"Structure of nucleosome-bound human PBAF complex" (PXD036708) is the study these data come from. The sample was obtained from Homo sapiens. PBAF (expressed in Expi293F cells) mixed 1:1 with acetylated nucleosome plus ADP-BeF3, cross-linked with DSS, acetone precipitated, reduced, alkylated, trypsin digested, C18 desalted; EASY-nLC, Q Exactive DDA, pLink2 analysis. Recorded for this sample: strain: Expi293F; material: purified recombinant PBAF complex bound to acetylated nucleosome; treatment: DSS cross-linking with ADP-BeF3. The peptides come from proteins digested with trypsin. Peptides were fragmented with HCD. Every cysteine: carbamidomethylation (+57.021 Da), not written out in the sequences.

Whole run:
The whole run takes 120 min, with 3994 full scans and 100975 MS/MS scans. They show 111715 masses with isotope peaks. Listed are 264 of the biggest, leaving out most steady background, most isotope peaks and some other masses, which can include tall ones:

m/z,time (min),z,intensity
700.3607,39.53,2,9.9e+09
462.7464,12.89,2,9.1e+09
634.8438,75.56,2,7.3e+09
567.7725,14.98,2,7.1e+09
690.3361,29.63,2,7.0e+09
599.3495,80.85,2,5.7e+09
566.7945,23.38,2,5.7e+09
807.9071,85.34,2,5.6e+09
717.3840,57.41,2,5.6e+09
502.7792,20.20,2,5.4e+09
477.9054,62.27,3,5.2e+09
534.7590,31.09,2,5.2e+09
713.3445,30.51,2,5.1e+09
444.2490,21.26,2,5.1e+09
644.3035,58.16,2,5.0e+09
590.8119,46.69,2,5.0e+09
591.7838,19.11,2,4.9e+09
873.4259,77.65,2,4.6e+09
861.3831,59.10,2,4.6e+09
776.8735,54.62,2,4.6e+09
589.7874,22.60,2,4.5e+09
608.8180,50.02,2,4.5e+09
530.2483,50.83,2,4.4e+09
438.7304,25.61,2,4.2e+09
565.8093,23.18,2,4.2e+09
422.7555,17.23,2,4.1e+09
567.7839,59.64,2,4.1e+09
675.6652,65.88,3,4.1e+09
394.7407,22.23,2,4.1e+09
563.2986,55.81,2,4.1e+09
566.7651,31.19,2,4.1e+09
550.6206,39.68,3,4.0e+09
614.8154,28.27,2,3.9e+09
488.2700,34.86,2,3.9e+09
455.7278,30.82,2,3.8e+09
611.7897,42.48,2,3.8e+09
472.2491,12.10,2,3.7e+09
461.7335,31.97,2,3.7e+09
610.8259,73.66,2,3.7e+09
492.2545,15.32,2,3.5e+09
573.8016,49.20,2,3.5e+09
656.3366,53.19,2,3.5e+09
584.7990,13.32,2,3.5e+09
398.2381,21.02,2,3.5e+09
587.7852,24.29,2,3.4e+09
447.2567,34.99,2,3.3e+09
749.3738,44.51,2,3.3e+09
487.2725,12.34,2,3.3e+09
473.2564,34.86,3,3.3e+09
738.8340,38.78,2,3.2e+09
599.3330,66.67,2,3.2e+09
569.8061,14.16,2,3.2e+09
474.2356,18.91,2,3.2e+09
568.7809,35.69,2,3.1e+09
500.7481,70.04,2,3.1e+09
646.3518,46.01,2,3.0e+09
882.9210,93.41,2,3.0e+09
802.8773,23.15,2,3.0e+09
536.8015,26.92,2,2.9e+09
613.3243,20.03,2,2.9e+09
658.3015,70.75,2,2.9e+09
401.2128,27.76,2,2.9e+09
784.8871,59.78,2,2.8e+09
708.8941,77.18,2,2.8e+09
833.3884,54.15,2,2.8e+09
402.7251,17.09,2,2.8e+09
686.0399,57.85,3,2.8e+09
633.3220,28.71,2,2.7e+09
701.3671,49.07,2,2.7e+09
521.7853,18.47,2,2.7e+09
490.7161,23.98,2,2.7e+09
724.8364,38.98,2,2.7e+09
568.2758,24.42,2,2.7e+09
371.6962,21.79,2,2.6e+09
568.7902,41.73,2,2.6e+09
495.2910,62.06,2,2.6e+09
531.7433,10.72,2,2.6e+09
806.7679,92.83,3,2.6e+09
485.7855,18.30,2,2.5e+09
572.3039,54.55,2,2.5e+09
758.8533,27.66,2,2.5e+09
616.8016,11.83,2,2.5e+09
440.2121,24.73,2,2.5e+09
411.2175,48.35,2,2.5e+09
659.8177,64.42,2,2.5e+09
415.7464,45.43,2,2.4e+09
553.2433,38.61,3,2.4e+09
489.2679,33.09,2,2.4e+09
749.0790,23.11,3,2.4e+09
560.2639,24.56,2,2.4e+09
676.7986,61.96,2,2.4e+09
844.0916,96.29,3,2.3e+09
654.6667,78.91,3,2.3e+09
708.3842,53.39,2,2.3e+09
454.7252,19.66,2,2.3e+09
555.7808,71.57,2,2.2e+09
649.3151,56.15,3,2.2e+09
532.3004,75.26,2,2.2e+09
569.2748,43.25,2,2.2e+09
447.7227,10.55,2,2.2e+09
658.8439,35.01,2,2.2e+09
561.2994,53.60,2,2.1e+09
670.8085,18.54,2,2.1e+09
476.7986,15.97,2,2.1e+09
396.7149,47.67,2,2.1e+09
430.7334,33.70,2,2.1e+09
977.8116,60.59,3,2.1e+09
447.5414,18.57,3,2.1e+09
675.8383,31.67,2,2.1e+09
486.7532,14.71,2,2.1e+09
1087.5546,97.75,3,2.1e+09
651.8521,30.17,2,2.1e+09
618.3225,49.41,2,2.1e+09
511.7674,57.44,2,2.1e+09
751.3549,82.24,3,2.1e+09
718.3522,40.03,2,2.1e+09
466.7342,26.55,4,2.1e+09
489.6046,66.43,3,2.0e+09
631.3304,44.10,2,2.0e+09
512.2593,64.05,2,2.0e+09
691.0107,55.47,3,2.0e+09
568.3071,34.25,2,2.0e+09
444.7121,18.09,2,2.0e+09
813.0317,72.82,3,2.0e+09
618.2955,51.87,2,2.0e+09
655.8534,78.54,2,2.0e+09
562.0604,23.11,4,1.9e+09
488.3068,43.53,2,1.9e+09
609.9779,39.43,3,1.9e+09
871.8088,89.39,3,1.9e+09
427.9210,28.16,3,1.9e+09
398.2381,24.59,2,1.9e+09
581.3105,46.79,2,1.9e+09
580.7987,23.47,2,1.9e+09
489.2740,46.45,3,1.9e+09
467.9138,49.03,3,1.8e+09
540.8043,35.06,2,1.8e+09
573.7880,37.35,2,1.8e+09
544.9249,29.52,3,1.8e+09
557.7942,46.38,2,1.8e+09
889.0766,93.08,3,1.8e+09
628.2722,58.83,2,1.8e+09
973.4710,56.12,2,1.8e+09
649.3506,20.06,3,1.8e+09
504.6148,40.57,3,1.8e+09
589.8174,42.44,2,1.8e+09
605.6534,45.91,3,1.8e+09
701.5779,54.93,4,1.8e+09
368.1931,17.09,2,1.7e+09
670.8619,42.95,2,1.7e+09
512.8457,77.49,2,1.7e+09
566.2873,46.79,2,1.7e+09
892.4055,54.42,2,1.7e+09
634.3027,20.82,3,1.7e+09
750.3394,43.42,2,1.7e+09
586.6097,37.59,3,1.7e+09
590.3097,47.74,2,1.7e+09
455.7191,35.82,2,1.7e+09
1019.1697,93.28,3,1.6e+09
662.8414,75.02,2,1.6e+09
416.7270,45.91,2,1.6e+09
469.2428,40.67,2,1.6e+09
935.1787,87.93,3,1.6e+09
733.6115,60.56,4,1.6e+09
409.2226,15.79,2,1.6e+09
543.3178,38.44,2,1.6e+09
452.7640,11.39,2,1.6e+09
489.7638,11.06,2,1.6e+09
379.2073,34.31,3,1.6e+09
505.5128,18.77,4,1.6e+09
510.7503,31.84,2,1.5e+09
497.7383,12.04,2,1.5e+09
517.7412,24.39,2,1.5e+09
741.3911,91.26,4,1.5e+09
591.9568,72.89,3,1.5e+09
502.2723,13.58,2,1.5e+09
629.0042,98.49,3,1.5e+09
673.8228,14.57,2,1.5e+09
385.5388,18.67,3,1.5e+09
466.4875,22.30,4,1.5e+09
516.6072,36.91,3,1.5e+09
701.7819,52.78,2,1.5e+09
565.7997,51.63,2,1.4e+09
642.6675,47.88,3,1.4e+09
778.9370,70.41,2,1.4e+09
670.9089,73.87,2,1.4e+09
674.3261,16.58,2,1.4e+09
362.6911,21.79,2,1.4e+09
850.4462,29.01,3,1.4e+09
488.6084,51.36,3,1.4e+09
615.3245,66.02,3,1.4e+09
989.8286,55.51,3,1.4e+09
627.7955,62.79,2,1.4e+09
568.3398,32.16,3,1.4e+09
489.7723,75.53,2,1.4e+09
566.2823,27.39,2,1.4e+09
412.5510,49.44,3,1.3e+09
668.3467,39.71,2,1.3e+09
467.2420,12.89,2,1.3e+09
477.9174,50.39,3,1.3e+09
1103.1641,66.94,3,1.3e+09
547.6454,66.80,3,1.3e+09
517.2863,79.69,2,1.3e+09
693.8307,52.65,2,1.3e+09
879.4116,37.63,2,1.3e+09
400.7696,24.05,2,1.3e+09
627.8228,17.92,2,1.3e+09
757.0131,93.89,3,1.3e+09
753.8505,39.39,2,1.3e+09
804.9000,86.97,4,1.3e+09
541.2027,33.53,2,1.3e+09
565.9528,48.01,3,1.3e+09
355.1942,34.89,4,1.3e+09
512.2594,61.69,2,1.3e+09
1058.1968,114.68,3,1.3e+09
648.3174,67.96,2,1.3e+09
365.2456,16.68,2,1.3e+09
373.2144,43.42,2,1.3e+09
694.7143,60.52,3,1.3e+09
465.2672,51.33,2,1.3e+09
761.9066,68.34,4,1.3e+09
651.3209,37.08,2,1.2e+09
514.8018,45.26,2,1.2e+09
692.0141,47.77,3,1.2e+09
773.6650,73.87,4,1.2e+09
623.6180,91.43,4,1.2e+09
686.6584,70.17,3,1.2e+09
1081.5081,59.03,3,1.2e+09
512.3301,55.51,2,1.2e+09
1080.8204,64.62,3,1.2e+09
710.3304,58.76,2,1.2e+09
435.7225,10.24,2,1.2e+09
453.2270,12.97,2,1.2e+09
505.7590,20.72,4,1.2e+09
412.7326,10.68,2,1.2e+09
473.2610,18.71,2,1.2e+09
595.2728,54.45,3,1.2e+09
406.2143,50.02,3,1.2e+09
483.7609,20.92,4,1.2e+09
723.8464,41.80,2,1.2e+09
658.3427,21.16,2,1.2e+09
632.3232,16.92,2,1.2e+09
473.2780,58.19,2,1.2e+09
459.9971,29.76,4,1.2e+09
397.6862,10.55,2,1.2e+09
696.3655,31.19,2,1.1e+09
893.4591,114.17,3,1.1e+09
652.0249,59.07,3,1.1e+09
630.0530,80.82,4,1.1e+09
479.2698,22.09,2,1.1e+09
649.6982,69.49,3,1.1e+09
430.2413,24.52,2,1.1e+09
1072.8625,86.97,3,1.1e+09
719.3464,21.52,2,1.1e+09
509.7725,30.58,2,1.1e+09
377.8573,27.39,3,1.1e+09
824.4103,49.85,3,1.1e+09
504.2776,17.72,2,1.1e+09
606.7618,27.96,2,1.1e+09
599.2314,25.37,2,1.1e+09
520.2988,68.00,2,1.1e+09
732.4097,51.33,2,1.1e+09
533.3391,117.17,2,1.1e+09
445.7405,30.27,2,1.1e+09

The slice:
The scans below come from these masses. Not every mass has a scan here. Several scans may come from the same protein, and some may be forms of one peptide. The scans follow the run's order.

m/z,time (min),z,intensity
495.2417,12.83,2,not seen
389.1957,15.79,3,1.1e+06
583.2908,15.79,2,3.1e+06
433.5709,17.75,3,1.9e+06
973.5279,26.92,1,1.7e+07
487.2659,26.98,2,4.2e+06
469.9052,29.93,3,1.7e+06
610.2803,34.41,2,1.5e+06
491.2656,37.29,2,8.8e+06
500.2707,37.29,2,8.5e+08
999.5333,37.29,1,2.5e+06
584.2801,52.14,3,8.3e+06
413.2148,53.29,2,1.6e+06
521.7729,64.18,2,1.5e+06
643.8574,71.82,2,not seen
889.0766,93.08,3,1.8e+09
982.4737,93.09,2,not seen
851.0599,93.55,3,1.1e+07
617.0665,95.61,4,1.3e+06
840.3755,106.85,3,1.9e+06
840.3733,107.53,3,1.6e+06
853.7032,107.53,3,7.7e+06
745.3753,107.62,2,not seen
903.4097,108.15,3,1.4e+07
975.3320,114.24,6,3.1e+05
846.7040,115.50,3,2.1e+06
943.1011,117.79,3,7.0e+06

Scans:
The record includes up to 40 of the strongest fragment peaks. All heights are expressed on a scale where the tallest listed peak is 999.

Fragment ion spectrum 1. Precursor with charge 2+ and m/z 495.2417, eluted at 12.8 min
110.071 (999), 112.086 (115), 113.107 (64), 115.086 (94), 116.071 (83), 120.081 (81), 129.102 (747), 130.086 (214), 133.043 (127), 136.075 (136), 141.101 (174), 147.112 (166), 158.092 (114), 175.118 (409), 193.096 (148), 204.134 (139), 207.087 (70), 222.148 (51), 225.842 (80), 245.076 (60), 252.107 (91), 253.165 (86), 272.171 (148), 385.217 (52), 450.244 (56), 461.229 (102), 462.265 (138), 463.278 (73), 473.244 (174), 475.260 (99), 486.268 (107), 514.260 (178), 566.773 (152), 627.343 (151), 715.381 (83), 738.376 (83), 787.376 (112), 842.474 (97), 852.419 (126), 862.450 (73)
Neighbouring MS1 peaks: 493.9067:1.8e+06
Best candidate: HNYEGTLR (55%)
Protein: Ubiquitin carboxyl-terminal hydrolase 7 (USP7, Q93009), if the peptide is right
Fragment assignments:
110.071 999 immonium H
112.086 115 immonium R-NH3
113.107 64 ?
115.086 94 ?
116.071 83 ?
120.081 81 ?
129.102 747 ?
130.086 214 ?
133.043 127 ?
136.075 136 immonium Y
141.101 174 ?
147.112 166 ?
158.092 114 y1-NH3
175.118 409 y1
193.096 148 ?
204.134 139 ?
207.087 70 ?
222.148 51 ?
225.842 80 ?
245.076 60 ?
252.107 91 b2
253.165 86 ?
272.171 148 ?
385.217 52 ?
450.244 56 ?
461.229 102 ?
462.265 138 ?
463.278 73 ?
473.244 174 ?
475.260 99 ?
486.268 107 ?
514.260 178 ?
566.773 152 ?
627.343 151 ?
715.381 83 ?
738.376 83 y6
787.376 112 ?
842.474 97 ?
852.419 126 y7
862.450 73 ?

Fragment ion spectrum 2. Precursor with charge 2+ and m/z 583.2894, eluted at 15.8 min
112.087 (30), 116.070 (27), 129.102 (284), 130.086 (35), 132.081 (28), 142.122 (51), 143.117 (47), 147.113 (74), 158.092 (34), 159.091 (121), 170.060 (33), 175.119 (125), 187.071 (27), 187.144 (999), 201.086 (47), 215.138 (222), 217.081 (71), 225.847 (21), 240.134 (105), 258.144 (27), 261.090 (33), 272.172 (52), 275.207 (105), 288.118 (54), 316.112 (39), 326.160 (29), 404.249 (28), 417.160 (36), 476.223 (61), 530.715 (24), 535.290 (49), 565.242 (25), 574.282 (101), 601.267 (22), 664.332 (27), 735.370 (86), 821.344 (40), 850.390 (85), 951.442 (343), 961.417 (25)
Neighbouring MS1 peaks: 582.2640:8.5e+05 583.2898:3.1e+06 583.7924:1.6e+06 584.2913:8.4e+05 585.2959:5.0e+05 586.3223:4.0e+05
Best candidate: TLTDAEMEKK (99%)
Protein: SWI/SNF-related matrix-associated actin-dependent regulator of chromatin subfamily B member 1 (SMARCB1, Q12824)
Fragment assignments:
112.087 30 ?
116.070 27 ?
129.102 284 y1-H2O
130.086 35 y1-NH3
132.081 28 ?
142.122 51 ?
143.117 47 ?
147.113 74 y1
158.092 34 ?
159.091 121 ?
170.060 33 ?
175.119 125 ?
187.071 27 internal DA
187.144 999 a2
201.086 47 internal AE
215.138 222 b2
217.081 71 internal TD
225.847 21 ?
240.134 105 internal EK-H2O
258.144 27 internal EK
261.090 33 internal EM
272.172 52 ?
275.207 105 y2
288.118 54 internal TDA
316.112 39 internal DAE
326.160 29 ?
404.249 28 y3
417.160 36 internal TDAE
476.223 61 y8²⁺
530.715 24 ?
535.290 49 y4
565.242 25 ?
574.282 101 p-H2O²⁺
601.267 22 ?
664.332 27 y5
735.370 86 y6
821.344 40 ?
850.390 85 y7
951.442 343 y8
961.417 25 ?

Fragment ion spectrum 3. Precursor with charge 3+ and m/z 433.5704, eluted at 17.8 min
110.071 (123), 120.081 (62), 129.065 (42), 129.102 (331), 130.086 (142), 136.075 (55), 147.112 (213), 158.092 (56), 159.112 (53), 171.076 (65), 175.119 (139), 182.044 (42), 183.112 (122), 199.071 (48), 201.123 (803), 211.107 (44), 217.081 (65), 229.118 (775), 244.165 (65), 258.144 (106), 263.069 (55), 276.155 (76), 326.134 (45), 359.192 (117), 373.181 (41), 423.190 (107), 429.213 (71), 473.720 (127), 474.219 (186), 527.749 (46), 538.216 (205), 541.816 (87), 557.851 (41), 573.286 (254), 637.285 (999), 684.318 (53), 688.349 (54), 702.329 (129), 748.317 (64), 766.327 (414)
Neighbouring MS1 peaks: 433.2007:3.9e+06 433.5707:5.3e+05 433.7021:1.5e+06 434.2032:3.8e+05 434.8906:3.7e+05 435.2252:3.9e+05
Best candidate: no peptide assigned

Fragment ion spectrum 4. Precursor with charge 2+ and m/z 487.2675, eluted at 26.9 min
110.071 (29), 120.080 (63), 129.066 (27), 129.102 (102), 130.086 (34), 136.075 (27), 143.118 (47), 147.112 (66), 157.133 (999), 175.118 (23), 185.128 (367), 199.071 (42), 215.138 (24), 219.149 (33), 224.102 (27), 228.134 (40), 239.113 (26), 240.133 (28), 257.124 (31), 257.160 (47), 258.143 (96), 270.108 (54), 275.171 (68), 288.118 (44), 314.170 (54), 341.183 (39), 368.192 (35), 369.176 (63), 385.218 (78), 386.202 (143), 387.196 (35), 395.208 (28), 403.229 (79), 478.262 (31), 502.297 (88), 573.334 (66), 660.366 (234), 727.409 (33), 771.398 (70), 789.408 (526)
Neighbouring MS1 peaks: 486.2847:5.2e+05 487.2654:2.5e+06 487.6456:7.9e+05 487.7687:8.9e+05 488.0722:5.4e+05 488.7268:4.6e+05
Best candidate: AIESGILDR (99%)
Protein: Microtubule-actin cross-linking factor 1, isoforms 1/2/3/4/5 (MACF1, Q9UPN3)
Fragment assignments:
110.071 29 ?
120.080 63 ?
129.066 27 ?
129.102 102 ?
130.086 34 ?
136.075 27 ?
143.118 47 ?
147.112 66 ?
157.133 999 a2
175.118 23 y1
185.128 367 b2
199.071 42 ?
215.138 24 ?
219.149 33 ?
224.102 27 ?
228.134 40 ?
239.113 26 ?
240.133 28 internal SGI-H2O
257.124 31 ?
257.160 47 ?
258.143 96 internal SGI
270.108 54 ?
275.171 68 ?
288.118 44 ?
314.170 54 b3
341.183 39 ?
368.192 35 ?
369.176 63 ?
385.218 78 y3-H2O
386.202 143 y3-NH3
387.196 35 ?
395.208 28 y7²⁺
403.229 79 y3
478.262 31 p-H2O²⁺
502.297 88 ?
573.334 66 y5
660.366 234 y6
727.409 33 ?
771.398 70 y7-H2O
789.408 526 y7

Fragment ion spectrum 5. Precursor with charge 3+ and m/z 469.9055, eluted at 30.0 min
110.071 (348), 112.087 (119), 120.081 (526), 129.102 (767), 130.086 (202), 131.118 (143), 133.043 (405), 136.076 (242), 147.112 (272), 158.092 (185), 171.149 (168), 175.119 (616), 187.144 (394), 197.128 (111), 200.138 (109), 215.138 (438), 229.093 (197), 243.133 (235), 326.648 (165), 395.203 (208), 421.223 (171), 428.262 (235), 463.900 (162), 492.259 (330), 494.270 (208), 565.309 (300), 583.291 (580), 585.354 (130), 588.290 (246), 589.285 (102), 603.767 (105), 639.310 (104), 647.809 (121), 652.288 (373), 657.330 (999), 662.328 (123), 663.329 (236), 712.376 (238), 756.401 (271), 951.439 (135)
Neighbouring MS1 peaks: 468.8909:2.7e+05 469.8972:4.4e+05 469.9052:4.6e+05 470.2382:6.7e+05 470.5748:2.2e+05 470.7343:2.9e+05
Best candidate: LETLTDAEMEKK (80%)
Protein: SWI/SNF-related matrix-associated actin-dependent regulator of chromatin subfamily B member 1 (SMARCB1, Q12824), if the peptide is right
Fragment assignments:
110.071 348 ?
112.087 119 ?
120.081 526 ?
129.102 767 y1-H2O
130.086 202 y1-NH3
131.118 143 ?
133.043 405 ?
136.076 242 ?
147.112 272 y1
158.092 185 ?
171.149 168 ?
175.119 616 ?
187.144 394 ?
197.128 111 ?
200.138 109 ?
215.138 438 a2
229.093 197 ?
243.133 235 b2
326.648 165 ?
395.203 208 ?
421.223 171 ?
428.262 235 ?
463.900 162 p-H2O³⁺
492.259 330 ?
494.270 208 ?
565.309 300 ?
583.291 580 y10²⁺
585.354 130 ?
588.290 246 ?
589.285 102 ?
603.767 105 ?
639.310 104 ?
647.809 121 y11²⁺
652.288 373 ?
657.330 999 ?
662.328 123 ?
663.329 236 ?
712.376 238 ?
756.401 271 ?
951.439 135 y8

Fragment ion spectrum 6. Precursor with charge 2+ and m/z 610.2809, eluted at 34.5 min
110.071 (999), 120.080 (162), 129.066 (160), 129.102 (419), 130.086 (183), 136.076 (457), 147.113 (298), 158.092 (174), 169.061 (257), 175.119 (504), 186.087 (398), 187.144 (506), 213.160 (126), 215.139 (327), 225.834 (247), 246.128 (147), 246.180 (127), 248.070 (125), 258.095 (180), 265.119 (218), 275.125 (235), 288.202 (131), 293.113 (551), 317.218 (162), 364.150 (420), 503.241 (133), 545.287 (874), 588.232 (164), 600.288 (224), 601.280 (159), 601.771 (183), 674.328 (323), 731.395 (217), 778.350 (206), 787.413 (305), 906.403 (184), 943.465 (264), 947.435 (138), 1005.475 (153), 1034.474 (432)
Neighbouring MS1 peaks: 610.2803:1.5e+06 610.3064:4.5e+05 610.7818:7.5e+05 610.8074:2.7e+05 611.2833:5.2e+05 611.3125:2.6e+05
Best candidate: GQSCLEPCLR (99%)
Protein: GATOR2 complex protein WDR59 (WDR59, Q6PJI9)
Fragment assignments:
110.071 999 ?
120.080 162 ?
129.066 160 ?
129.102 419 ?
130.086 183 ?
136.076 457 ?
147.113 298 ?
158.092 174 a2
169.061 257 b2-NH3
175.119 504 y1
186.087 398 b2
187.144 506 ?
213.160 126 ?
215.139 327 ?
225.834 247 ?
246.128 147 ?
246.180 127 ?
248.070 125 ?
258.095 180 ?
265.119 218 ?
275.125 235 ?
288.202 131 y2
293.113 551 ?
317.218 162 ?
364.150 420 ?
503.241 133 ?
545.287 874 y4
588.232 164 ?
600.288 224 ?
601.280 159 p-H2O²⁺
601.771 183 p-NH3²⁺
674.328 323 y5
731.395 217 ?
778.350 206 ?
787.413 305 y6
906.403 184 ?
943.465 264 ?
947.435 138 y7
1005.475 153 ?
1034.474 432 y8

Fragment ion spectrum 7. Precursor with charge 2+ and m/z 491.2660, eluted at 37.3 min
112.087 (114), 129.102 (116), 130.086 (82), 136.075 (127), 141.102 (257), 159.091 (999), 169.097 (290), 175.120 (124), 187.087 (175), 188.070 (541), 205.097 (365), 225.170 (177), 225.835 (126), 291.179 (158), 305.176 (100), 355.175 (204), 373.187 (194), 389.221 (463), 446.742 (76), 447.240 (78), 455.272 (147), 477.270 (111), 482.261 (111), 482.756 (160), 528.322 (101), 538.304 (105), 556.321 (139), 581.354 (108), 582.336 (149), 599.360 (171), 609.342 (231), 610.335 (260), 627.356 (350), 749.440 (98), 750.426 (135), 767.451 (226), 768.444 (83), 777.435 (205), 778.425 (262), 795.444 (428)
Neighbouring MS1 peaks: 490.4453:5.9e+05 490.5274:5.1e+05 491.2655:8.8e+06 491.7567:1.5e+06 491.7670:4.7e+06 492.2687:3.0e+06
Best candidate: no peptide assigned

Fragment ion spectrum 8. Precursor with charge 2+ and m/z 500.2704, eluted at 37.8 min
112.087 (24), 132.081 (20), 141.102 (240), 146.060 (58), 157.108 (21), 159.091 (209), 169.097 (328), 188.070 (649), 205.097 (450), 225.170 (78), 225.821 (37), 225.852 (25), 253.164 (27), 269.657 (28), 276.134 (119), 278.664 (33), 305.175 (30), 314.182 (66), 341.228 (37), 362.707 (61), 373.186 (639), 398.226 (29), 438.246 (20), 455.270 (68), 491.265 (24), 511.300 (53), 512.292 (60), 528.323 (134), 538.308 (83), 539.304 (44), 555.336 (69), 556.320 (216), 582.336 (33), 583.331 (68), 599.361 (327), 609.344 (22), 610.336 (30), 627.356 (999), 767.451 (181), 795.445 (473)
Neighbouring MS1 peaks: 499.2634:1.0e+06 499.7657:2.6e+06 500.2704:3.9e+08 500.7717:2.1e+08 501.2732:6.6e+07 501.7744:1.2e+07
Best candidate: RLANTAPAW (99%)
Protein: SWI/SNF-related matrix-associated actin-dependent regulator of chromatin subfamily B member 1 (SMARCB1, Q12824)
Fragment assignments:
112.087 24 immonium R-NH3
132.081 20 ?
141.102 240 internal AP-CO
146.060 58 ?
157.108 21 ?
159.091 209 immonium W
169.097 328 internal AP
188.070 649 ?
205.097 450 y1
225.170 78 ?
225.821 37 ?
225.852 25 ?
253.164 27 b2-NH3
269.657 28 b5-H2O²⁺
276.134 119 y2
278.664 33 b5²⁺
305.175 30 b6-H2O²⁺
314.182 66 b6²⁺
341.228 37 b3
362.707 61 b7²⁺
373.186 639 y3
398.226 29 b8²⁺
438.246 20 b4-NH3
455.270 68 b4
491.265 24 p-H2O²⁺
511.300 53 ?
512.292 60 ?
528.323 134 a5
538.308 83 b5-H2O
539.304 44 ?
555.336 69 ?
556.320 216 b5
582.336 33 ?
583.331 68 ?
599.361 327 a6
609.344 22 b6-H2O
610.336 30 ?
627.356 999 b6
767.451 181 a8
795.445 473 b8

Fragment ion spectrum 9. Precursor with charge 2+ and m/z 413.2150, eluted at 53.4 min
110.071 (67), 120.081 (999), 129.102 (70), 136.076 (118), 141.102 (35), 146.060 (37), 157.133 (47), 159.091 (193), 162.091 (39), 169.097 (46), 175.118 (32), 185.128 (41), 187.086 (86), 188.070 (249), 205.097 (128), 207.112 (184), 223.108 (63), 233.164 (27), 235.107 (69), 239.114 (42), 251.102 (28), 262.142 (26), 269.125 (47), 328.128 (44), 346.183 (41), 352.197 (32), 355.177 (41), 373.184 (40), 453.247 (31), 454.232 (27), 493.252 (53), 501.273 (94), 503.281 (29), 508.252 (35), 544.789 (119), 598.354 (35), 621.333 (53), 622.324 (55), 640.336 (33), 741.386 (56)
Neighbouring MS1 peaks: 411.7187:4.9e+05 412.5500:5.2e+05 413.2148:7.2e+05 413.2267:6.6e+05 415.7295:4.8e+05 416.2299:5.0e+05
Best candidate: LANT[Dehydrated]APAW (40%)
Protein: SWI/SNF-related matrix-associated actin-dependent regulator of chromatin subfamily B member 1 (SMARCB1, Q12824), if the peptide is right
Fragment assignments:
110.071 67 ?
120.081 999 ?
129.102 70 ?
136.076 118 ?
141.102 35 ?
146.060 37 ?
157.133 47 a2
159.091 193 immonium W
162.091 39 ?
169.097 46 ?
175.118 32 ?
185.128 41 b2
187.086 86 y1-H2O
188.070 249 ?
205.097 128 y1
207.112 184 ?
223.108 63 ?
233.164 27 ?
235.107 69 ?
239.114 42 ?
251.102 28 ?
262.142 26 ?
269.125 47 ?
328.128 44 ?
346.183 41 ?
352.197 32 ?
355.177 41 y3-H2O
373.184 40 y3
453.247 31 b5
454.232 27 ?
493.252 53 ?
501.273 94 ?
503.281 29 ?
508.252 35 ?
544.789 119 ?
598.354 35 ?
621.333 53 b7
622.324 55 ?
640.336 33 ?
741.386 56 ?

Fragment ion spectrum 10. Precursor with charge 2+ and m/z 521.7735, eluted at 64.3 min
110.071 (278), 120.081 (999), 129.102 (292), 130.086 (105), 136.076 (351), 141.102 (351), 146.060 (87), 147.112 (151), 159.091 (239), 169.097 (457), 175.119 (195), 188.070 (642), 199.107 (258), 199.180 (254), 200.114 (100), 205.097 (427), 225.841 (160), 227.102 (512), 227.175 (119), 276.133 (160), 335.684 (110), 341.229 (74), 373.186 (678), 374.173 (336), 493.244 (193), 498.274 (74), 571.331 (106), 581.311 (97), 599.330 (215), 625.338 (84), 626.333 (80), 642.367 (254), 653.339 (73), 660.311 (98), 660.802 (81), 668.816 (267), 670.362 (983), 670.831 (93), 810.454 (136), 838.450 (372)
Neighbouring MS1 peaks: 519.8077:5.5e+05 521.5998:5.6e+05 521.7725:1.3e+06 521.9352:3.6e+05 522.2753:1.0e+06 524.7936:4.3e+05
Against scan 8, this peptide measures about 43.01 Da heavier. Recurring here: that scan's y1, y2 and y3. Moved by the same mass, divided by the ion's charge: that scan's b4 to 498.274, b5 to 599.330, b6 to 670.362, b6²⁺ to 335.684, b8 to 838.450.
Best candidate: [Carbamyl]-RLANTAPAW (65%)
Protein: SWI/SNF-related matrix-associated actin-dependent regulator of chromatin subfamily B member 1 (SMARCB1, Q12824), if the peptide is right
Fragment assignments:
110.071 278 ?
120.081 999 ?
129.102 292 ?
130.086 105 ?
136.076 351 ?
141.102 351 ?
146.060 87 ?
147.112 151 ?
159.091 239 immonium W
169.097 457 ?
175.119 195 ?
188.070 642 ?
199.107 258 ?
199.180 254 ?
200.114 100 b1
205.097 427 y1
225.841 160 ?
227.102 512 ?
227.175 119 ?
276.133 160 y2
335.684 110 b6²⁺
341.229 74 ?
373.186 678 y3
374.173 336 ?
493.244 193 ?
498.274 74 b4
571.331 106 a5
581.311 97 b5-H2O
599.330 215 b5
625.338 84 ?
626.333 80 ?
642.367 254 a6
653.339 73 b6-NH3
660.311 98 ?
660.802 81 ?
668.816 267 ?
670.362 983 b6
670.831 93 ?
810.454 136 a8
838.450 372 b8

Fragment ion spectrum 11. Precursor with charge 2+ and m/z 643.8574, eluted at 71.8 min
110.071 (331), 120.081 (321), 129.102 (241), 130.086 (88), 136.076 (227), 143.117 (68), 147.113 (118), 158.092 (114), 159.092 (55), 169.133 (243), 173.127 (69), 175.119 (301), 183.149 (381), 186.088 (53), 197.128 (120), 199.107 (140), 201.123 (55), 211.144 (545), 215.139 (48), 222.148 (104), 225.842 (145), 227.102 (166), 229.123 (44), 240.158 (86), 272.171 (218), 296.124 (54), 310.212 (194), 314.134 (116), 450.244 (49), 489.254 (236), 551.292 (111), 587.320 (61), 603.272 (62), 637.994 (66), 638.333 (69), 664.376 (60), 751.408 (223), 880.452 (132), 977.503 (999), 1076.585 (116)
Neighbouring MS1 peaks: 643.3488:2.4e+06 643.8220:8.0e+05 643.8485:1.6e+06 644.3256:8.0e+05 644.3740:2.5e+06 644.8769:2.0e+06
Best candidate: LPVPESITGFAR (99%)
Protein: CDGSH iron-sulfur domain-containing protein 2 (CISD2, Q8N5K1)
Fragment assignments:
110.071 331 ?
120.081 321 immonium F
129.102 241 ?
130.086 88 ?
136.076 227 ?
143.117 68 ?
147.113 118 ?
158.092 114 y1-NH3
159.092 55 ?
169.133 243 internal PV-CO
173.127 69 internal SI-CO
175.119 301 y1
183.149 381 a2
186.088 53 ?
197.128 120 internal PV
199.107 140 internal PE-CO
201.123 55 internal SI
211.144 545 b2
215.139 48 internal IT
222.148 104 ?
225.842 145 ?
227.102 166 internal PE
229.123 44 ?
240.158 86 ?
272.171 218 ?
296.124 54 internal PES-H2O
310.212 194 b3
314.134 116 internal PES
450.244 49 y4
489.254 236 y9²⁺
551.292 111 y5
587.320 61 y11²⁺
603.272 62 ?
637.994 66 ?
638.333 69 ?
664.376 60 y6
751.408 223 y7
880.452 132 y8
977.503 999 y9
1076.585 116 ?

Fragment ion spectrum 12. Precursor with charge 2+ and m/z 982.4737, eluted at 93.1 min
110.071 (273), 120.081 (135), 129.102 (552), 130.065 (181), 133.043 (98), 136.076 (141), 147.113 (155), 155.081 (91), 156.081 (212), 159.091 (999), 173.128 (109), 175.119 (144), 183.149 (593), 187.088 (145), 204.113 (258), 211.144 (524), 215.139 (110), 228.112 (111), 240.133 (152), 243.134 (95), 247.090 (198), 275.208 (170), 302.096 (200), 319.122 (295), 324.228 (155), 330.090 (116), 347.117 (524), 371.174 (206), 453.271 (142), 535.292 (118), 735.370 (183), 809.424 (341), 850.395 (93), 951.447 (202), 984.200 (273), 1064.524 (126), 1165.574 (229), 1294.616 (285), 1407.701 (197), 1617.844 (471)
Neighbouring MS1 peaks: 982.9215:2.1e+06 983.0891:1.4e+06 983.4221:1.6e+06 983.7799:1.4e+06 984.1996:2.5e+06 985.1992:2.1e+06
Relative to scan 2, this peptide measures about 798.37 Da heavier. Shared peaks include that scan's y1, y2, y4, y6, y7 and y8.
Best candidate: WCPLLETLTDAEMEKK (99%)
Protein: SWI/SNF-related matrix-associated actin-dependent regulator of chromatin subfamily B member 1 (SMARCB1, Q12824)
Fragment assignments:
110.071 273 ?
120.081 135 ?
129.102 552 y1-H2O
130.065 181 ?
133.043 98 immonium C(cam)
136.076 141 ?
147.113 155 y1
155.081 91 ?
156.081 212 ?
159.091 999 immonium W
173.128 109 ?
175.119 144 ?
183.149 593 internal PL-CO
187.088 145 ?
204.113 258 ?
211.144 524 internal PL
215.139 110 internal TL
228.112 111 ?
240.133 152 ?
243.134 95 internal LE
247.090 198 ?
275.208 170 y2
302.096 200 ?
319.122 295 a2
324.228 155 internal PLL
330.090 116 ?
347.117 524 b2
371.174 206 internal CPL
453.271 142 internal PLLE
535.292 118 y4
735.370 183 y6
809.424 341 y14²⁺
850.395 93 y7
951.447 202 y8
984.200 273 ?
1064.524 126 y9
1165.574 229 y10
1294.616 285 y11
1407.701 197 y12
1617.844 471 y14

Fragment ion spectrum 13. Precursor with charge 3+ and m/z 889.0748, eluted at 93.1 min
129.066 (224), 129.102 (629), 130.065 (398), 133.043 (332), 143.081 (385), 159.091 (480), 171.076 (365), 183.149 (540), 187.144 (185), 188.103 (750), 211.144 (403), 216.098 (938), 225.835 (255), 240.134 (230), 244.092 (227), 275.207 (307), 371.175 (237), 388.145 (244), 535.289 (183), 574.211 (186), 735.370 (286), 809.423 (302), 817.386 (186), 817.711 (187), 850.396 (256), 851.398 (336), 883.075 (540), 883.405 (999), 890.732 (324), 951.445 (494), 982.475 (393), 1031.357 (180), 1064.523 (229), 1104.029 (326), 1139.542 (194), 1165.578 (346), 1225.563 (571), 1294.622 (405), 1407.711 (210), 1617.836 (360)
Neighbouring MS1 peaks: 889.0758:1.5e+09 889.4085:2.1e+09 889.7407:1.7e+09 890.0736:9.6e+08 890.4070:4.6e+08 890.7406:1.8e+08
Compared with scan 12, the neutral mass is about 701.27 Da heavier. Recurring here: that scan's y7, y8, y9, y10, y11, y12, y14 and y14²⁺.
Best candidate: NTGDADQWCPLLETLTDAEMEKK (99%)
Protein: SWI/SNF-related matrix-associated actin-dependent regulator of chromatin subfamily B member 1 (SMARCB1, Q12824)
Fragment assignments:
129.066 224 ?
129.102 629 y1-H2O
130.065 398 ?
133.043 332 immonium C(cam)
143.081 385 ?
159.091 480 immonium W
171.076 365 ?
183.149 540 internal PL-CO
187.144 185 ?
188.103 750 a2
211.144 403 internal PL
216.098 938 b2
225.835 255 ?
240.134 230 ?
244.092 227 internal DQ
275.207 307 y2
371.175 237 internal CPL
388.145 244 b4
535.289 183 y4
574.211 186 b6
735.370 286 y6
809.423 302 y14²⁺
817.386 186 ?
817.711 187 ?
850.396 256 y7
851.398 336 ?
883.075 540 p-H2O³⁺
883.405 999 p-NH3³⁺
890.732 324 ?
951.445 494 y8
982.475 393 y16²⁺
1031.357 180 b9-NH3
1064.523 229 y9
1104.029 326 y18²⁺
1139.542 194 y19²⁺
1165.578 346 y10
1225.563 571 y21²⁺
1294.622 405 y11
1407.711 210 y12
1617.836 360 y14

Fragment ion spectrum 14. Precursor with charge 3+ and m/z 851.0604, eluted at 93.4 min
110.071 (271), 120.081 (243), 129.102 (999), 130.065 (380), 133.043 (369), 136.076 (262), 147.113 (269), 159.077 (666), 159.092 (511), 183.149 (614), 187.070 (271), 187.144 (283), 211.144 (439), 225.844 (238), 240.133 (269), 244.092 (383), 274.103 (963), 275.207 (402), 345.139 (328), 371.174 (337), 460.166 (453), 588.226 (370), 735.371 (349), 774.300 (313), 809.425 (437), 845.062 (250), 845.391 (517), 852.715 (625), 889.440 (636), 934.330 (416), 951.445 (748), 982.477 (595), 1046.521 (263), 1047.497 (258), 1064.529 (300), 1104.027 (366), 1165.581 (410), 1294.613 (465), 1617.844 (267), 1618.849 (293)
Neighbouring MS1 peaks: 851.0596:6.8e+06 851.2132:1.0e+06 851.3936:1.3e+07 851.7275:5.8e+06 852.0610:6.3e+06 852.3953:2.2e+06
Against scan 13, the neutral mass is about 114.04 Da lighter. Shared peaks include that scan's y8, y9, y10, y11, y14, y14²⁺, y16²⁺ and y18²⁺. Shifted by that mass: scan 13's b4 to 274.103 (b3 here), b6 to 460.166 (b5 here).
Best candidate: TGDADQWCPLLETLTDAEMEKK (99%)
Protein: SWI/SNF-related matrix-associated actin-dependent regulator of chromatin subfamily B member 1 (SMARCB1, Q12824)
Fragment assignments:
110.071 271 ?
120.081 243 ?
129.102 999 y1-H2O
130.065 380 ?
133.043 369 immonium C(cam)
136.076 262 ?
147.113 269 y1
159.077 666 b2
159.092 511 immonium W
183.149 614 internal PL-CO
187.070 271 internal DA
187.144 283 ?
211.144 439 internal PL
225.844 238 ?
240.133 269 ?
244.092 383 internal DQ
274.103 963 b3
275.207 402 y2
345.139 328 b4
371.174 337 internal CPL
460.166 453 b5
588.226 370 b6
735.371 349 y6
774.300 313 b7
809.425 437 y14²⁺
845.062 250 p-H2O³⁺
845.391 517 p-NH3³⁺
852.715 625 ?
889.440 636 y15²⁺
934.330 416 b8
951.445 748 y8
982.477 595 y16²⁺
1046.521 263 ?
1047.497 258 y9-NH3
1064.529 300 y9
1104.027 366 y18²⁺
1165.581 410 y10
1294.613 465 y11
1617.844 267 y14
1618.849 293 y14 13C

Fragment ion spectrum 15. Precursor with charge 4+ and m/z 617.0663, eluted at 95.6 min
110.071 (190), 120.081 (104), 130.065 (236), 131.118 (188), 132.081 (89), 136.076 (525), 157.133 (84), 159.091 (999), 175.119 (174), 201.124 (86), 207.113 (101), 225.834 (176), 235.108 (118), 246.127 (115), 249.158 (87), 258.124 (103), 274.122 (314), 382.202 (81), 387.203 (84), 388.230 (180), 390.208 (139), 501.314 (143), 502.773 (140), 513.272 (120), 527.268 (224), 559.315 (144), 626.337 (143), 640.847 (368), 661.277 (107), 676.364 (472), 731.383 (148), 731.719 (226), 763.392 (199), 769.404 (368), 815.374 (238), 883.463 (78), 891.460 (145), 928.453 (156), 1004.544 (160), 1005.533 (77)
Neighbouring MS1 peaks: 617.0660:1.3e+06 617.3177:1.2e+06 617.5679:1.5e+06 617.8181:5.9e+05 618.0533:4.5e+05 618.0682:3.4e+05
Best candidate: LCLGQGADIWAYILQHVHSQR (99%)
Protein: HAUS augmin-like complex subunit 5 (HAUS5, O94927)
Fragment assignments:
110.071 190 immonium H
120.081 104 ?
130.065 236 ?
131.118 188 ?
132.081 89 ?
136.076 525 immonium Y
157.133 84 ?
159.091 999 immonium W
175.119 174 y1
201.124 86 ?
207.113 101 internal AY-CO
225.834 176 ?
235.108 118 internal AY
246.127 115 a2
249.158 87 ?
258.124 103 internal WA
274.122 314 b2
382.202 81 y6²⁺
387.203 84 b3
388.230 180 ?
390.208 139 y3
501.314 143 ?
502.773 140 y8²⁺
513.272 120 y12³⁺
527.268 224 y4
559.315 144 y9²⁺
626.337 143 y5
640.847 368 y10²⁺
661.277 107 ?
676.364 472 y11²⁺
731.383 148 y19³⁺
731.719 226 y19³⁺ 13C
763.392 199 y6
769.404 368 y12²⁺
815.374 238 b8
883.463 78 y14²⁺
891.460 145 y7
928.453 156 b9
1004.544 160 y8
1005.533 77 ?

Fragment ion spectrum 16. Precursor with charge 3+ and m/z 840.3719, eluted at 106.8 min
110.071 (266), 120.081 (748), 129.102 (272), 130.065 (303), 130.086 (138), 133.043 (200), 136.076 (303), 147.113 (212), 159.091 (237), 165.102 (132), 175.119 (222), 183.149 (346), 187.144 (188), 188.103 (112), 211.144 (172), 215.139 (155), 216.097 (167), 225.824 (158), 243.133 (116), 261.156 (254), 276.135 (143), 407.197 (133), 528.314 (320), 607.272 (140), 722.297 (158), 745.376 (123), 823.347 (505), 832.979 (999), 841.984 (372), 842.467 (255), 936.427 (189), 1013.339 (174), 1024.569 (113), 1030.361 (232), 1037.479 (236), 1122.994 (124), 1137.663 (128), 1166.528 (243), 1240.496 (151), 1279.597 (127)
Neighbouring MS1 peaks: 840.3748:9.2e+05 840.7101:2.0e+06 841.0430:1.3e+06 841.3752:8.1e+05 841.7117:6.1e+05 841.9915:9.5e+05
Best candidate: NTGD[Dehydrated]ADQWCPLLETLTDAEMEK (40%); NTGDAD[Dehydrated]QWCPLLETLTDAEMEK (40%)
The fragments leave the site open.
Protein: SWI/SNF-related matrix-associated actin-dependent regulator of chromatin subfamily B member 1 (SMARCB1, Q12824), if the peptide is right
Fragment assignments, assuming the first:
110.071 266 ?
120.081 748 ?
129.102 272 y1-H2O
130.065 303 ?
130.086 138 y1-NH3
133.043 200 immonium C(cam)
136.076 303 ?
147.113 212 y1
159.091 237 immonium W
165.102 132 ?
175.119 222 ?
183.149 346 ?
187.144 188 ?
188.103 112 a2
211.144 172 ?
215.139 155 ?
216.097 167 b2
225.824 158 ?
243.133 116 ?
261.156 254 ?
276.135 143 ?
407.197 133 y3
528.314 320 ?
607.272 140 y5
722.297 158 y6
745.376 123 y13²⁺
823.347 505 y7
832.979 999 ?
841.984 372 ?
842.467 255 ?
936.427 189 y8
1013.339 174 b9-NH3
1024.569 113 ?
1030.361 232 b9
1037.479 236 y9
1122.994 124 ?
1137.663 128 ?
1166.528 243 y10
1240.496 151 b11
1279.597 127 y11

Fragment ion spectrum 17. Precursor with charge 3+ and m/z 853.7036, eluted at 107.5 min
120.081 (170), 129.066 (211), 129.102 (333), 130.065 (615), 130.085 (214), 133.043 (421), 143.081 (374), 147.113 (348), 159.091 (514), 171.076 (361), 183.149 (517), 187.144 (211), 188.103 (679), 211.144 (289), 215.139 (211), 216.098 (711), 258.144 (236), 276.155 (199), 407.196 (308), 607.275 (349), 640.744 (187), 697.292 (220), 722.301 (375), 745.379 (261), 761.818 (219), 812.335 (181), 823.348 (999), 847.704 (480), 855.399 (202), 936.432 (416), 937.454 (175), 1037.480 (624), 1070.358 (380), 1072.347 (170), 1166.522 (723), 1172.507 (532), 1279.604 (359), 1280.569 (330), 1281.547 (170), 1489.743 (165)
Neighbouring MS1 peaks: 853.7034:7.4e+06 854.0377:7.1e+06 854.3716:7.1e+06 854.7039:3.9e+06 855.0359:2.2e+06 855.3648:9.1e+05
Best candidate: NTGDADQWCPLLETLTDAEMEK + a sodium ion in place of a proton (+21.982 Da) (site open) (90%)
Protein: SWI/SNF-related matrix-associated actin-dependent regulator of chromatin subfamily B member 1 (SMARCB1, Q12824)
Fragment assignments:
120.081 170 ?
129.066 211 ?
129.102 333 y1-H2O
130.065 615 ?
130.085 214 y1-NH3
133.043 421 immonium C(cam)
143.081 374 ?
147.113 348 y1
159.091 514 immonium W
171.076 361 ?
183.149 517 internal PL-CO
187.144 211 internal TL-CO
188.103 679 a2
211.144 289 internal PL
215.139 211 internal TL
216.098 711 b2
258.144 236 y2-H2O
276.155 199 y2
407.196 308 y3
607.275 349 y5
640.744 187 ?
697.292 220 ?
722.301 375 y6
745.379 261 y13²⁺
761.818 219 ?
812.335 181 ?
823.348 999 y7
847.704 480 p-H2O³⁺
855.399 202 ?
936.432 416 y8
937.454 175 ?
1037.480 624 y9
1070.358 380 b9
1072.347 170 ?
1166.522 723 y10
1172.507 532 y20²⁺
1279.604 359 y11
1280.569 330 ?
1281.547 170 ?
1489.743 165 y13

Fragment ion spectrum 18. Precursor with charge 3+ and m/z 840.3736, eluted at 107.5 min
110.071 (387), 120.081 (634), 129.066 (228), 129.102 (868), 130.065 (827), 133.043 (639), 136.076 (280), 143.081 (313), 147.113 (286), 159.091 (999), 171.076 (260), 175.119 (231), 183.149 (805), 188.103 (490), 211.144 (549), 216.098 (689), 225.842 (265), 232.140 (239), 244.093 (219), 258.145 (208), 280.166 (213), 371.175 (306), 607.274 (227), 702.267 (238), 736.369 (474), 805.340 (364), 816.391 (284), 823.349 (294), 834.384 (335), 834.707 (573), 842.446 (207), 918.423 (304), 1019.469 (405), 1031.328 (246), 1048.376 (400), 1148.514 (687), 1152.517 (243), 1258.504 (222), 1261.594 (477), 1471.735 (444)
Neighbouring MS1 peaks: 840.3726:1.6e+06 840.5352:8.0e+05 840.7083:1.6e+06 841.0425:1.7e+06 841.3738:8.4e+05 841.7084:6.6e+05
Best candidate: NTGDADQWCPLLETLTD[Dehydrated]AEMEK (20%); NTGDADQWCPLLETLT[Dehydrated]DAEMEK (20%)
The fragments leave the site open.
Protein: SWI/SNF-related matrix-associated actin-dependent regulator of chromatin subfamily B member 1 (SMARCB1, Q12824), if the peptide is right
Fragment assignments, assuming the first:
110.071 387 ?
120.081 634 ?
129.066 228 ?
129.102 868 y1-H2O
130.065 827 ?
133.043 639 immonium C(cam)
136.076 280 ?
143.081 313 ?
147.113 286 y1
159.091 999 immonium W
171.076 260 ?
175.119 231 ?
183.149 805 internal PL-CO
188.103 490 a2
211.144 549 internal PL
216.098 689 b2
225.842 265 ?
232.140 239 ?
244.093 219 internal DQ
258.145 208 y2-H2O
280.166 213 ?
371.175 306 internal CPL
607.274 227 y5
702.267 238 b7
736.369 474 y13²⁺
805.340 364 y7
816.391 284 y14²⁺
823.349 294 ?
834.384 335 ?
834.707 573 ?
842.446 207 ?
918.423 304 y8
1019.469 405 y9
1031.328 246 ?
1048.376 400 b9
1148.514 687 y10
1152.517 243 y20²⁺
1258.504 222 b11
1261.594 477 y11
1471.735 444 y13

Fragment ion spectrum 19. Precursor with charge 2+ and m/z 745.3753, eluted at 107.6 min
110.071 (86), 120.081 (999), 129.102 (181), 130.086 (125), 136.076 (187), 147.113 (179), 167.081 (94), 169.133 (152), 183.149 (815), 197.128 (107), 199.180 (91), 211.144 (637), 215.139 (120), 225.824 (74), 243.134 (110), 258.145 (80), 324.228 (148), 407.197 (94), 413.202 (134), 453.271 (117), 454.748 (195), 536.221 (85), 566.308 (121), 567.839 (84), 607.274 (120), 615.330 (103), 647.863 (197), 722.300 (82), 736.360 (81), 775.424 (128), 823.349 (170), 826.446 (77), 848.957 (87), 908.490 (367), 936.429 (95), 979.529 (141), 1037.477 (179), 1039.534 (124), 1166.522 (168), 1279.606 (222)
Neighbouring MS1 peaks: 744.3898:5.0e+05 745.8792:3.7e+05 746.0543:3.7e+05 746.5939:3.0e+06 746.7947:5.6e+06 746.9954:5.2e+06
Relative to scan 17, the neutral mass is about 1069.35 Da lighter. Recurring here: that scan's y3, y5, y6, y7, y8, y9, y10 and y11.
Best candidate: PLLETLTDAEMEK (99%)
Protein: SWI/SNF-related matrix-associated actin-dependent regulator of chromatin subfamily B member 1 (SMARCB1, Q12824)
Fragment assignments:
110.071 86 ?
120.081 999 ?
129.102 181 y1-H2O
130.086 125 y1-NH3
136.076 187 ?
147.113 179 y1
167.081 94 ?
169.133 152 ?
183.149 815 a2
197.128 107 internal TL-H2O
199.180 91 ?
211.144 637 b2
215.139 120 internal TL
225.824 74 ?
243.134 110 internal LE
258.145 80 y2-H2O
324.228 148 b3
407.197 94 y3
413.202 134 ?
453.271 117 b4
454.748 195 ?
536.221 85 ?
566.308 121 ?
567.839 84 ?
607.274 120 y5
615.330 103 ?
647.863 197 ?
722.300 82 y6
736.360 81 ?
775.424 128 ?
823.349 170 y7
826.446 77 ?
848.957 87 ?
908.490 367 ?
936.429 95 y8
979.529 141 ?
1037.477 179 y9
1039.534 124 ?
1166.522 168 y10
1279.606 222 y11

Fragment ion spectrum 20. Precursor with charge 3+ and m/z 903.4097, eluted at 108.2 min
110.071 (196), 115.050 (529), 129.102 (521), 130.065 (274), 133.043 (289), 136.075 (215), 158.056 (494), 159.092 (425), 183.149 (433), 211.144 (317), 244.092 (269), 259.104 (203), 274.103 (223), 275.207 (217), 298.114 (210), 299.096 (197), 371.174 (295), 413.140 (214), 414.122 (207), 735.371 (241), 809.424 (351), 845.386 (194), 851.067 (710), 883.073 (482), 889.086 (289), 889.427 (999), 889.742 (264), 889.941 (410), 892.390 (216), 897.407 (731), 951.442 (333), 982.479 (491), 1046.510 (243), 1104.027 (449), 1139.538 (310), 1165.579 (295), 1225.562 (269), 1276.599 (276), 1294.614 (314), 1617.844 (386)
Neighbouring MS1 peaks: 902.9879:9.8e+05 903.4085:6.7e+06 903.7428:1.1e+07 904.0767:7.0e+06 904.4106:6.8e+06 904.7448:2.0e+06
Relative to scan 13, this peptide measures about 43.00 Da heavier. Shared peaks include that scan's y10, y11, y14, y14²⁺, y16²⁺, y18²⁺, y19²⁺ and y21²⁺. Moved by the same mass: that scan's b2 to 259.104.
Best candidate: [Carbamyl]-NTGDADQWCPLLETLTDAEMEKK (60%)
Protein: SWI/SNF-related matrix-associated actin-dependent regulator of chromatin subfamily B member 1 (SMARCB1, Q12824), if the peptide is right
Fragment assignments:
110.071 196 ?
115.050 529 ?
129.102 521 y1-H2O
130.065 274 ?
133.043 289 immonium C(cam)
136.075 215 ?
158.056 494 b1
159.092 425 immonium W
183.149 433 internal PL-CO
211.144 317 internal PL
244.092 269 internal DQ
259.104 203 b2
274.103 223 internal TGD
275.207 217 y2
298.114 210 b3-H2O
299.096 197 b3-NH3
371.174 295 internal CPL
413.140 214 b4-H2O
414.122 207 b4-NH3
735.371 241 y6
809.424 351 y14²⁺
845.386 194 ?
851.067 710 y22³⁺
883.073 482 ?
889.086 289 ?
889.427 999 ?
889.742 264 ?
889.941 410 ?
892.390 216 ?
897.407 731 p-H2O³⁺
951.442 333 y8
982.479 491 y16²⁺
1046.510 243 y17²⁺
1104.027 449 y18²⁺
1139.538 310 y19²⁺
1165.579 295 y10
1225.562 269 y21²⁺
1276.599 276 y11-H2O
1294.614 314 y11
1617.844 386 y14

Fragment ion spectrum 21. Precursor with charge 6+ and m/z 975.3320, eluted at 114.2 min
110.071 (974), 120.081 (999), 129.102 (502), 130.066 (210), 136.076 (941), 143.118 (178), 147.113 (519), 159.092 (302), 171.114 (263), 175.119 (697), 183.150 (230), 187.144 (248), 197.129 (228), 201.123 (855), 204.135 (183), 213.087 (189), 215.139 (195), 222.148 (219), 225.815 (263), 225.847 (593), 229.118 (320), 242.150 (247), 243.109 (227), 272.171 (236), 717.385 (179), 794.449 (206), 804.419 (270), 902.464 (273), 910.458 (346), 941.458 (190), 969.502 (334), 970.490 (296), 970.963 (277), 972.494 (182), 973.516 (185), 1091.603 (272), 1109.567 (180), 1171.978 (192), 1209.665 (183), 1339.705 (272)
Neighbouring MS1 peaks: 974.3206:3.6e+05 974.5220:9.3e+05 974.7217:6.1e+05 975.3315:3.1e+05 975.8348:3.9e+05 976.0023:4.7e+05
Best candidate: no peptide assigned

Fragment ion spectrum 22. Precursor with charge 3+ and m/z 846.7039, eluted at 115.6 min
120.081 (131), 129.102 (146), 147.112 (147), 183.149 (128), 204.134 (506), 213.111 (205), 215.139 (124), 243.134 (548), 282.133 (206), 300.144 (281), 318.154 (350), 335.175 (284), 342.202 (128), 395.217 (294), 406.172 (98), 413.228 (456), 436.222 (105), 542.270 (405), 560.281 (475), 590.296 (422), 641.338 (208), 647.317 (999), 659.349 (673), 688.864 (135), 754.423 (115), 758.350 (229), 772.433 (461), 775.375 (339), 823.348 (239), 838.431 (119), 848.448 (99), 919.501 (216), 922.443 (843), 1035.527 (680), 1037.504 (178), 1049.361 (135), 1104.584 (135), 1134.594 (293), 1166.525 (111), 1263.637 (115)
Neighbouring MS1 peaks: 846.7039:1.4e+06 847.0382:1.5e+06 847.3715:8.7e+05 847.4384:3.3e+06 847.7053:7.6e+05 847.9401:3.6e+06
Best candidate: N[Deamidated]TGDADQWCPLLETLTDAEMEK (40%); NTGDADQ[Deamidated]WCPLLETLTDAEMEK (10%)
The fragments leave the site open.
Protein: SWI/SNF-related matrix-associated actin-dependent regulator of chromatin subfamily B member 1 (SMARCB1, Q12824), if the peptide is right
Fragment assignments, assuming the first:
120.081 131 ?
129.102 146 y1-H2O
147.112 147 y1
183.149 128 ?
204.134 506 ?
213.111 205 ?
215.139 124 ?
243.134 548 ?
282.133 206 ?
300.144 281 ?
318.154 350 ?
335.175 284 ?
342.202 128 ?
395.217 294 ?
406.172 98 ?
413.228 456 ?
436.222 105 ?
542.270 405 ?
560.281 475 ?
590.296 422 ?
641.338 208 ?
647.317 999 ?
659.349 673 ?
688.864 135 ?
754.423 115 ?
758.350 229 ?
772.433 461 ?
775.375 339 ?
823.348 239 y7
838.431 119 ?
848.448 99 ?
919.501 216 ?
922.443 843 ?
1035.527 680 ?
1037.504 178 ?
1049.361 135 b9
1104.584 135 ?
1134.594 293 ?
1166.525 111 y10
1263.637 115 ?

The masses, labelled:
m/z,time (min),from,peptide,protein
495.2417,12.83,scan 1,HNYEGTLR (uncertain),"USP7, if the peptide is right"
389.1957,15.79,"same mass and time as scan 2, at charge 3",TLTDAEMEKK,SMARCB1
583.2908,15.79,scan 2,TLTDAEMEKK,SMARCB1
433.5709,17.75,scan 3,unknown,-
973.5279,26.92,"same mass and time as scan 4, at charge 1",AIESGILDR,MACF1
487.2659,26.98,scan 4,AIESGILDR,MACF1
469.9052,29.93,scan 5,LETLTDAEMEKK (uncertain),"SMARCB1, if the peptide is right"
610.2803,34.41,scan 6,GQSCLEPCLR,WDR59
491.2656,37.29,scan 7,unknown,-
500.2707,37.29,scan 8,RLANTAPAW,SMARCB1
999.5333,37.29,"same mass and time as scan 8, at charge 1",RLANTAPAW,SMARCB1
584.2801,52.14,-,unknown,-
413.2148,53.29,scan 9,LANT[Dehydrated]APAW (only a guess),"SMARCB1, if the peptide is right"
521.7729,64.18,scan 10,[Carbamyl]-RLANTAPAW (uncertain),"SMARCB1, if the peptide is right"
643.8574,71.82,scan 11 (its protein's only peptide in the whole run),LPVPESITGFAR,CISD2 (rests on one peptide)
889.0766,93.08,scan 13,NTGDADQWCPLLETLTDAEMEKK,SMARCB1
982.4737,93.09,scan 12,WCPLLETLTDAEMEKK,SMARCB1
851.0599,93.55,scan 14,TGDADQWCPLLETLTDAEMEKK,SMARCB1
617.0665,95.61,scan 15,LCLGQGADIWAYILQHVHSQR,HAUS5
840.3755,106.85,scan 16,NTGD[Dehydrated]ADQWCPLLETLTDAEMEK (only a guess),"SMARCB1, if the peptide is right"
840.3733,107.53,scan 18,NTGDADQWCPLLETLTD[Dehydrated]AEMEK (only a guess),"SMARCB1, if the peptide is right"
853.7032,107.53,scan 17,"NTGDADQWCPLLETLTDAEMEK plus a sodium ion in place of a proton (+21.982 Da), site not determined",SMARCB1
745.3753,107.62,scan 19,PLLETLTDAEMEK,SMARCB1
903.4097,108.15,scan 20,[Carbamyl]-NTGDADQWCPLLETLTDAEMEKK (uncertain),"SMARCB1, if the peptide is right"
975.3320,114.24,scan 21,unknown,-
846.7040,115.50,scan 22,N[Deamidated]TGDADQWCPLLETLTDAEMEK (only a guess),"SMARCB1, if the peptide is right"
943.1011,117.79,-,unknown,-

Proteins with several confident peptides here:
- Scans 2, 8, 12, 13, 14, 17 and 19: 7 peptides of SWI/SNF-related matrix-associated actin-dependent regulator of chromatin subfamily B member 1 (SMARCB1, Q12824). These scans cover residues 342-364 and 377-385 of its 385 residues. Scans 5, 9, 10, 16, 18, 20 and 22 may belong here too.